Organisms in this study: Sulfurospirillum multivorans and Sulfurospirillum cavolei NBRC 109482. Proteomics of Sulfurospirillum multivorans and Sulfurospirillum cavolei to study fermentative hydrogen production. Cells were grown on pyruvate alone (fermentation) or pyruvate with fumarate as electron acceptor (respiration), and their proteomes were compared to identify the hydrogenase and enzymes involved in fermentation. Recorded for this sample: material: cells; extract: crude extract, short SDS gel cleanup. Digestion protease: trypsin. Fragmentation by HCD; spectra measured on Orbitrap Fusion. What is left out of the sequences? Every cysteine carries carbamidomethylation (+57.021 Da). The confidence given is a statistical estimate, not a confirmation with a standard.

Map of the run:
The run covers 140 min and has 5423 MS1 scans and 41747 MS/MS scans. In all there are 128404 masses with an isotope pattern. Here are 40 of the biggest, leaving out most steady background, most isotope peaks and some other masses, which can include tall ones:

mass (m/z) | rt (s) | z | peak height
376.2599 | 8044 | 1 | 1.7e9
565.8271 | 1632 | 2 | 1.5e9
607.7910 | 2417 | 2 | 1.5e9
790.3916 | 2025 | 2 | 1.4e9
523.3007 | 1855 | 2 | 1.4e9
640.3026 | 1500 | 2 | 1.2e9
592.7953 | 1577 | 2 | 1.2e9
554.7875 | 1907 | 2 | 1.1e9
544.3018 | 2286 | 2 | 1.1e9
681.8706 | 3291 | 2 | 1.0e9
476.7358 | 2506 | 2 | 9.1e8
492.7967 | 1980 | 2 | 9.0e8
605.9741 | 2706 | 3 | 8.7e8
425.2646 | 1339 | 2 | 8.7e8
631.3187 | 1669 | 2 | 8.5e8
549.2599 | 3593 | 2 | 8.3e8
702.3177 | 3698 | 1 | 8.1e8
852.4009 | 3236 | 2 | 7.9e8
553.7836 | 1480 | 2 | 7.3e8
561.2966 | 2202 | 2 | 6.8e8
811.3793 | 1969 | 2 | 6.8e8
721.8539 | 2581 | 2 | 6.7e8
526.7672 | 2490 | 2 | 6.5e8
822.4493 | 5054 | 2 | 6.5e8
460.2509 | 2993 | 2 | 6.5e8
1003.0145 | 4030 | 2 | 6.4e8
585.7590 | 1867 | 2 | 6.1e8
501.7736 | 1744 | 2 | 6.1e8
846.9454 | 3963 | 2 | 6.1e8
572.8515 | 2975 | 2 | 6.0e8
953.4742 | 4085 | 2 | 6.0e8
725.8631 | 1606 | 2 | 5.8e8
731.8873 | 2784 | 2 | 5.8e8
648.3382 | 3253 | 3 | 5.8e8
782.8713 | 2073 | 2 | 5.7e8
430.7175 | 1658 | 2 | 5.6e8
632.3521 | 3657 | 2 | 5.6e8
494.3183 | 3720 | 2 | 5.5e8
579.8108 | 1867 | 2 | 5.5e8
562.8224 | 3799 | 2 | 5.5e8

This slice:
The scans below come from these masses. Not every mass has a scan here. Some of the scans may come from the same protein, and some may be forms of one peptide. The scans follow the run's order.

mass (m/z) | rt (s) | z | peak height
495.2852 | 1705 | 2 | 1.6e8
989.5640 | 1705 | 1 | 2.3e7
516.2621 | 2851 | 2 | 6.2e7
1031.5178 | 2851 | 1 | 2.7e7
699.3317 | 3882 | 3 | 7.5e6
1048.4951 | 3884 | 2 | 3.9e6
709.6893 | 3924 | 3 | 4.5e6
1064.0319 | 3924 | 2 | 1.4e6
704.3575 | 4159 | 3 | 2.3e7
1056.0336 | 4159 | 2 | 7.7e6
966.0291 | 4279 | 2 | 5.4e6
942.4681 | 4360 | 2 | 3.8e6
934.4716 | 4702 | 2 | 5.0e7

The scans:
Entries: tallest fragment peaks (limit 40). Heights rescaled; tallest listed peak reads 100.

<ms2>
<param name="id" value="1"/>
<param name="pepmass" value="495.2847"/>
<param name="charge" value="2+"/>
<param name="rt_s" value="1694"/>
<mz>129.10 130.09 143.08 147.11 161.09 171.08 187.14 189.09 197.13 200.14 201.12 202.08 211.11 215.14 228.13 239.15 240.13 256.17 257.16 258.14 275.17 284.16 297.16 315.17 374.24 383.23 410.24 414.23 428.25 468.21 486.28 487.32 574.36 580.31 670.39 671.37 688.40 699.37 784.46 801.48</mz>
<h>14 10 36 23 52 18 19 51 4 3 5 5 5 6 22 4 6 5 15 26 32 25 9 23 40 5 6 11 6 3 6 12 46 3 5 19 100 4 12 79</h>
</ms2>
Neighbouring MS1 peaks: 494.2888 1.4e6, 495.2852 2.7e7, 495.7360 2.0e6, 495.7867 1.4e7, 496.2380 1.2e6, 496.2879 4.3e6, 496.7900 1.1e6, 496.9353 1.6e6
Proposed peptides: {"STLNSIVQK": "99%"}
Source protein: Glutamine-binding periplasmic protein (SMUL_0182, A0AA86AJM3)
Fragment matches: 129.10 [y1-H2O] | 130.09 [y1-NH3] | 147.11 [y1] | 161.09 [a2] | 171.08 [b2-H2O] | 187.14 [int(TL-CO)] | 189.09 [b2] | 197.13 [int(TL-H2O)] | 200.14 [int(LN-CO)] | 201.12 [int(SI)] | 202.08 [int(NS)] | 215.14 [int(TL)] | 228.13 [int(LN)] | 257.16 [y2-H2O] | 258.14 [y2-NH3] | 275.17 [y2] | 284.16 [b3-H2O] | 297.16 [int(LNS-H2O)] | 315.17 [int(LNS)] | 374.24 [y3] | 414.23 [int(NSIV)] | 428.25 [int(LNSI)] | 486.28 [precursor-H2O++] | 487.32 [y4] | 574.36 [y5] | 670.39 [y6-H2O] | 671.37 [y6-NH3] | 688.40 [y6] | 784.46 [y7-NH3] | 801.48 [y7]

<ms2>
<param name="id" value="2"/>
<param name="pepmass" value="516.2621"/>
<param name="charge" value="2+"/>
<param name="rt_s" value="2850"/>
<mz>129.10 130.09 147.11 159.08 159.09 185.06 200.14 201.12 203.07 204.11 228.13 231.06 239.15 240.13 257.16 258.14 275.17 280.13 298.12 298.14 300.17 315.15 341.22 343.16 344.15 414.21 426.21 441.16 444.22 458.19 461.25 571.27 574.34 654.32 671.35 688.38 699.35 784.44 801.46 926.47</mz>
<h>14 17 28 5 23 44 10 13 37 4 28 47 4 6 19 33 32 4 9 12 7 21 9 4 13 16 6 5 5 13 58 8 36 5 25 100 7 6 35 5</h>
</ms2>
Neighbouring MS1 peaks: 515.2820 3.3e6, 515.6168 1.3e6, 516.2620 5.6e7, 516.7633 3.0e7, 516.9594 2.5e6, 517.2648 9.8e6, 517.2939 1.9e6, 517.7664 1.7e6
Proposed peptides: {"DDINLWQK": "99%"}
Source protein: Glutamine-binding periplasmic protein (SMUL_0182, A0AA86AJM3)
Fragment matches: 129.10 [y1-H2O] | 130.09 [y1-NH3] | 147.11 [y1] | 159.09 [imm. W] | 200.14 [int(IN-CO)] | 203.07 [a2] | 228.13 [int(IN)] | 231.06 [b2] | 257.16 [y2-H2O] | 258.14 [y2-NH3] | 275.17 [y2] | 300.17 [int(LW)] | 315.15 [int(WQ)] | 341.22 [int(INL)] | 343.16 [int(DIN)] | 344.15 [b3] | 414.21 [int(NLW)] | 441.16 [b4-NH3] | 444.22 [y3-NH3] | 458.19 [b4] | 461.25 [y3] | 571.27 [b5] | 574.34 [y4] | 671.35 [y5-NH3] | 688.38 [y5] | 784.44 [y6-NH3] | 801.46 [y6]

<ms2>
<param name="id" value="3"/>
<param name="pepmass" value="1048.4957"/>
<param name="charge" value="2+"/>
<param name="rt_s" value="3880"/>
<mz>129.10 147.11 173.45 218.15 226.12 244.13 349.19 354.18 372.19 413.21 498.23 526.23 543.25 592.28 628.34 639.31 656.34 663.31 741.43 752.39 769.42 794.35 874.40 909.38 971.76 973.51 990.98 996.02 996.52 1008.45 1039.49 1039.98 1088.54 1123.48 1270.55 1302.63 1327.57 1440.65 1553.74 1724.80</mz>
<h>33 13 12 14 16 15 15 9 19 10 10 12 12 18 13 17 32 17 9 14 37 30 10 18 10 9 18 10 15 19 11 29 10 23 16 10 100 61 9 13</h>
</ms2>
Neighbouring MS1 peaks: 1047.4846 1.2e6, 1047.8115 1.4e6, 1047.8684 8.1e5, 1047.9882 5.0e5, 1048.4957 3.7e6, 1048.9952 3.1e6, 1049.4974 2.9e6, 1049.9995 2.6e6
Proposed peptides: {"DKQGNIIGFDVDMANEMAK": "99%"}
Source protein: Glutamine-binding periplasmic protein (SMUL_0182, A0AA86AJM3)
Fragment matches: 129.10 [y1-H2O] | 147.11 [y1] | 218.15 [y2] | 226.12 [b2-H2O] | 244.13 [b2] | 349.19 [y3] | 354.18 [b3-H2O] | 372.19 [b3] | 413.21 [int(QGNI)] | 526.23 [b5-NH3] | 543.25 [b5] | 592.28 [y5] | 628.34 [a6] | 639.31 [b6-NH3] | 656.34 [b6] | 663.31 [y6] | 741.43 [a7] | 752.39 [b7-NH3] | 769.42 [b7] | 794.35 [y7] | 874.40 [b16++] | 909.38 [y8] | 973.51 [b9] | 990.98 [y18++] | 1008.45 [y9] | 1039.49 [precursor-H2O++] | 1039.98 [precursor-NH3++] | 1088.54 [b10] | 1123.48 [y10] | 1270.55 [y11] | 1302.63 [b12] | 1327.57 [y12] | 1440.65 [y13] | 1553.74 [y14] | 1724.80 [y16]

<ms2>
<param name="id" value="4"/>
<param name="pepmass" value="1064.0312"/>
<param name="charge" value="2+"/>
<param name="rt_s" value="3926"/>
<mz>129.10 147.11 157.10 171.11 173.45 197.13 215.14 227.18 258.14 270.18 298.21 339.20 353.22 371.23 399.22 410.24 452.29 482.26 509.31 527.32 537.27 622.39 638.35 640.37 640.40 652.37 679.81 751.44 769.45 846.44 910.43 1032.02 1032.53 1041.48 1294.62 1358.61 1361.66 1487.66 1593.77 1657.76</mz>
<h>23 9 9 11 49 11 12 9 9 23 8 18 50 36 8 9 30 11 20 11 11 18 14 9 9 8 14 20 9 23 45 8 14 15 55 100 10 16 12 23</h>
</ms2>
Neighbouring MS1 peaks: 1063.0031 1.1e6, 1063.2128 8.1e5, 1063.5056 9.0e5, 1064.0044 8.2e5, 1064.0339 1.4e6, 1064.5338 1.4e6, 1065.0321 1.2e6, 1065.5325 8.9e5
Proposed peptides: {"GVLTVGLEPGYMPFEM[+15.9949]KDK": "99%"}
Source protein: Glutamine-binding periplasmic protein (SMUL_0182, A0AA86AJM3)
Fragment matches: 129.10 [a2] | 147.11 [y1] | 157.10 [b2] | 171.11 [int(GL)] | 197.13 [int(LT-H2O)] | 215.14 [int(LT)] | 258.14 [int(TVG)] | 270.18 [b3] | 353.22 [b4-H2O] | 371.23 [b4] | 399.22 [int(VGLE)] | 452.29 [b5-H2O] | 509.31 [b6-H2O] | 527.32 [b6] | 537.27 [y4] | 622.39 [b7-H2O] | 640.40 [b7] | 679.81 [y11++] | 751.44 [b8-H2O] | 769.45 [b8] | 846.44 [y7-CH4SO] | 910.43 [y7] | 1032.02 [precursor-CH4SO++] | 1032.53 [precursor-CH4SO++ iso1] | 1041.48 [y8] | 1294.62 [y11-CH4SO] | 1358.61 [y11] | 1487.66 [y12] | 1593.77 [y14-CH4SO] | 1657.76 [y14]

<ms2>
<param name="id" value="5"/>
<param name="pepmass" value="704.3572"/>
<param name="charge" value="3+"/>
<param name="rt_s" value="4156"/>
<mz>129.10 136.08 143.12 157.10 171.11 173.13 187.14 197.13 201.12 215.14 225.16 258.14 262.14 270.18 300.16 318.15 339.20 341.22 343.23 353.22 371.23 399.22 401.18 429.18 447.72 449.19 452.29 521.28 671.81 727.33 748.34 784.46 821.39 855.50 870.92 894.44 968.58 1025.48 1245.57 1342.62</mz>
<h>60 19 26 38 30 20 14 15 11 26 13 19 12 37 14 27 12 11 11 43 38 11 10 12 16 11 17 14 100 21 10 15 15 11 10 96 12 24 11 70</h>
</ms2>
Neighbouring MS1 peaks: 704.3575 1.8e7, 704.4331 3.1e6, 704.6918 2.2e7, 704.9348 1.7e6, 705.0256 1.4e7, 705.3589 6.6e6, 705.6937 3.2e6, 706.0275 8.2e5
Relative to scan 4, this peptide measures about 16.00 Da lighter. Shared peaks include scan 4's b2, b3 and b4. Moved by the same mass, divided by the ion's charge: scan 4's y4 to 521.28, y7 to 894.44, y8 to 1025.48, y11 to 1342.62, y11++ to 671.81.
Proposed peptides: {"GVLTVGLEPGYMPFEMKDK": "99%"}
Source protein: Glutamine-binding periplasmic protein (SMUL_0182, A0AA86AJM3)
Fragment matches: 129.10 [a2] | 136.08 [imm. Y] | 143.12 [int(GL-CO)] | 157.10 [b2] | 171.11 [int(GL)] | 173.13 [int(TV-CO)] | 187.14 [int(LT-CO)] | 197.13 [int(LT-H2O)] | 201.12 [int(TV)] | 215.14 [int(LT)] | 258.14 [int(TVG)] | 262.14 [y2] | 270.18 [b3] | 300.16 [int(GLE)] | 318.15 [int(PGY)] | 343.23 [a4] | 353.22 [b4-H2O] | 371.23 [b4] | 399.22 [int(VGLE)] | 447.72 [y7++] | 449.19 [int(PGYM)] | 452.29 [b5-H2O] | 521.28 [y4] | 671.81 [y11++] | 727.33 [y12-H2O++] | 748.34 [int(PFEMKD)] | 821.39 [y14++] | 870.92 [y15++] | 894.44 [y7] | 1025.48 [y8] | 1245.57 [y10] | 1342.62 [y11]

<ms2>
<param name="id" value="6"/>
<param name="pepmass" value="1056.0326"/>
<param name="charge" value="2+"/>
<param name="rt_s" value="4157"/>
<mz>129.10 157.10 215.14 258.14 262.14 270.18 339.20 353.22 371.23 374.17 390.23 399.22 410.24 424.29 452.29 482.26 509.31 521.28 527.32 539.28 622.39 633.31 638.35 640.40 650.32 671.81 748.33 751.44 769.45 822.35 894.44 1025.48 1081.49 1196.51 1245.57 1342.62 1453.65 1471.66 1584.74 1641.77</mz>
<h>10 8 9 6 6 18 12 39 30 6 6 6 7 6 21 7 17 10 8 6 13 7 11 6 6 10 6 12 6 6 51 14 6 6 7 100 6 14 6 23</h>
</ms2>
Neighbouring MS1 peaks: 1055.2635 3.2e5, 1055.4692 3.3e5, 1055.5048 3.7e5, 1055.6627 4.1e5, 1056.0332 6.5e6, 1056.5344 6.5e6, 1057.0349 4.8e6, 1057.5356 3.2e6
Same neutral mass as scan 5, at another charge and at about the same time. The peaks in common include scan 5's b4, y2, y4, y7, y8, y10, y11 and y11++.
Proposed peptides: {"GVLTVGLEPGYMPFEMKDK": "99%"}
Source protein: Glutamine-binding periplasmic protein (SMUL_0182, A0AA86AJM3)
Fragment matches: 129.10 [a2] | 157.10 [b2] | 215.14 [int(LT)] | 258.14 [int(TVG)] | 262.14 [y2] | 270.18 [b3] | 353.22 [b4-H2O] | 371.23 [b4] | 374.17 [int(PFE)] | 390.23 [y3] | 399.22 [int(VGLE)] | 452.29 [b5-H2O] | 509.31 [b6-H2O] | 521.28 [y4] | 527.32 [b6] | 622.39 [b7-H2O] | 633.31 [int(PFEMK)] | 640.40 [b7] | 650.32 [y5] | 671.81 [y11++] | 748.33 [int(PFEMKD)] | 751.44 [b8-H2O] | 769.45 [b8] | 894.44 [y7] | 1025.48 [y8] | 1245.57 [y10] | 1342.62 [y11] | 1453.65 [y12-H2O] | 1471.66 [y12] | 1584.74 [y13] | 1641.77 [y14]

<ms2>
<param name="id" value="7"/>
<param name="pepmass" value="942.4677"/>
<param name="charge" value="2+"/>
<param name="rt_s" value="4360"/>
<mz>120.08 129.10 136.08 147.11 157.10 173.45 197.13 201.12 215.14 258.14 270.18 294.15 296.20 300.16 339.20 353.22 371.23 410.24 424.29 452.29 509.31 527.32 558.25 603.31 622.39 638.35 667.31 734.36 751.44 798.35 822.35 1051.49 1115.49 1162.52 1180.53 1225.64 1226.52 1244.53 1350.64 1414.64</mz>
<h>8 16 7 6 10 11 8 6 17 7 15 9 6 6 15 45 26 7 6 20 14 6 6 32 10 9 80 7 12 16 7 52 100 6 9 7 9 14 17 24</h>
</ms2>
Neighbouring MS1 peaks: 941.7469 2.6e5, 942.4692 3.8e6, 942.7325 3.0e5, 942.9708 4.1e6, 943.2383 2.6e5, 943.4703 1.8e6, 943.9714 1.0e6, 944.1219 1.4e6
Compared with scan 4, this peptide measures about 243.13 Da lighter. Shared peaks include that scan's b2, b3, b4, b6 and y1. Shifted by that mass, divided by the ion's charge: that scan's y4 to 294.15 (y2 here), y7 to 667.31 (y5 here), y8 to 798.35 (y6 here), y11 to 1115.49 (y9 here), y11++ to 558.25 (y9++ here).
Proposed peptides: {"GVLTVGLEPGYMPFEM[+15.9949]K": "99%"}
Source protein: Glutamine-binding periplasmic protein (SMUL_0182, A0AA86AJM3)
Fragment matches: 120.08 [imm. F] | 129.10 [a2] | 136.08 [imm. Y] | 147.11 [y1] | 157.10 [b2] | 197.13 [int(LT-H2O)] | 201.12 [int(TV)] | 215.14 [int(LT)] | 258.14 [int(TVG)] | 270.18 [b3] | 294.15 [y2] | 300.16 [int(GLE)] | 353.22 [b4-H2O] | 371.23 [b4] | 452.29 [b5-H2O] | 509.31 [b6-H2O] | 527.32 [b6] | 558.25 [y9++] | 603.31 [y5-CH4SO] | 622.39 [b7-H2O] | 667.31 [y5] | 734.36 [y6-CH4SO] | 751.44 [b8-H2O] | 798.35 [y6] | 1051.49 [y9-CH4SO] | 1115.49 [y9] | 1180.53 [y10-CH4SO] | 1226.52 [y10-H2O] | 1244.53 [y10] | 1350.64 [y12-CH4SO] | 1414.64 [y12]

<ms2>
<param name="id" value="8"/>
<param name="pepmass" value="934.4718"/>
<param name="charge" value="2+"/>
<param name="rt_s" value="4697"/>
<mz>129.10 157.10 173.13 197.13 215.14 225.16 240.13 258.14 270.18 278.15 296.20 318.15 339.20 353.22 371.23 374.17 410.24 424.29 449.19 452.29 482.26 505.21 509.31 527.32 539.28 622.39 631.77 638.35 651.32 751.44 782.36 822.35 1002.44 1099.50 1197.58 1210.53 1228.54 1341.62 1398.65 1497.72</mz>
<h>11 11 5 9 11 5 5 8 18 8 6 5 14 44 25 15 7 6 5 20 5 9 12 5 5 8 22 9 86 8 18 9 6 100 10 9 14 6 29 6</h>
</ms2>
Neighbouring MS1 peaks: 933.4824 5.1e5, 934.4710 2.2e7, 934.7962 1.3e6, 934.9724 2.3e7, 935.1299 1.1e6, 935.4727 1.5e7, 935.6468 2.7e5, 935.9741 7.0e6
Against scan 7, this peptide measures about 15.99 Da lighter. Shared peaks include scan 7's b2, b3, b4 and b6. Shifted by that mass: that scan's y2 to 278.15, y5 to 651.32, y6 to 782.36, y9 to 1099.50, y10 to 1228.54.
Proposed peptides: {"GVLTVGLEPGYMPFEMK": "99%"}
Source protein: Glutamine-binding periplasmic protein (SMUL_0182, A0AA86AJM3)
Fragment matches: 129.10 [a2] | 157.10 [b2] | 197.13 [int(LT-H2O)] | 215.14 [int(LT)] | 240.13 [int(TVG-H2O)] | 258.14 [int(TVG)] | 270.18 [b3] | 278.15 [y2] | 318.15 [int(PGY)] | 353.22 [b4-H2O] | 371.23 [b4] | 374.17 [int(PFE)] | 449.19 [int(PGYM)] | 452.29 [b5-H2O] | 505.21 [int(MPFE)] | 509.31 [b6-H2O] | 527.32 [b6] | 622.39 [b7-H2O] | 651.32 [y5] | 751.44 [b8-H2O] | 782.36 [y6] | 1002.44 [y8] | 1099.50 [y9] | 1210.53 [y10-H2O] | 1228.54 [y10] | 1341.62 [y11] | 1398.65 [y12] | 1497.72 [y13]

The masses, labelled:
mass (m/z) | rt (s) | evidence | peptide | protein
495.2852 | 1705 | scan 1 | STLNSIVQK | Glutamine-binding periplasmic protein (A0AA86AJM3)
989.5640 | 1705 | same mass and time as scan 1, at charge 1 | STLNSIVQK | Glutamine-binding periplasmic protein (A0AA86AJM3)
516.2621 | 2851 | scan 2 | DDINLWQK | Glutamine-binding periplasmic protein (A0AA86AJM3)
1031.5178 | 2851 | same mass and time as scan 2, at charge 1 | DDINLWQK | Glutamine-binding periplasmic protein (A0AA86AJM3)
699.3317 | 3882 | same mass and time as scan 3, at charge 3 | DKQGNIIGFDVDMANEMAK | Glutamine-binding periplasmic protein (A0AA86AJM3)
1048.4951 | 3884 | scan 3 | DKQGNIIGFDVDMANEMAK | Glutamine-binding periplasmic protein (A0AA86AJM3)
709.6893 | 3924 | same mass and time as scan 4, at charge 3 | GVLTVGLEPGYMPFEM[+15.9949]KDK | Glutamine-binding periplasmic protein (A0AA86AJM3)
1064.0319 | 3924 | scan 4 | GVLTVGLEPGYMPFEM[+15.9949]KDK | Glutamine-binding periplasmic protein (A0AA86AJM3)
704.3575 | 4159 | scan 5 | GVLTVGLEPGYMPFEMKDK | Glutamine-binding periplasmic protein (A0AA86AJM3)
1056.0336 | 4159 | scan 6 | GVLTVGLEPGYMPFEMKDK | Glutamine-binding periplasmic protein (A0AA86AJM3)
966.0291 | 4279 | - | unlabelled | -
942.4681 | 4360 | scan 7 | GVLTVGLEPGYMPFEM[+15.9949]K | Glutamine-binding periplasmic protein (A0AA86AJM3)
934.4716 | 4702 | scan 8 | GVLTVGLEPGYMPFEMK | Glutamine-binding periplasmic protein (A0AA86AJM3)

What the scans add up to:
- Scans 1, 2, 3, 4, 5, 6, 7 and 8: 5 peptides of Glutamine-binding periplasmic protein (SMUL_0182, A0AA86AJM3). These scans cover residues 19-71 of its 266 residues.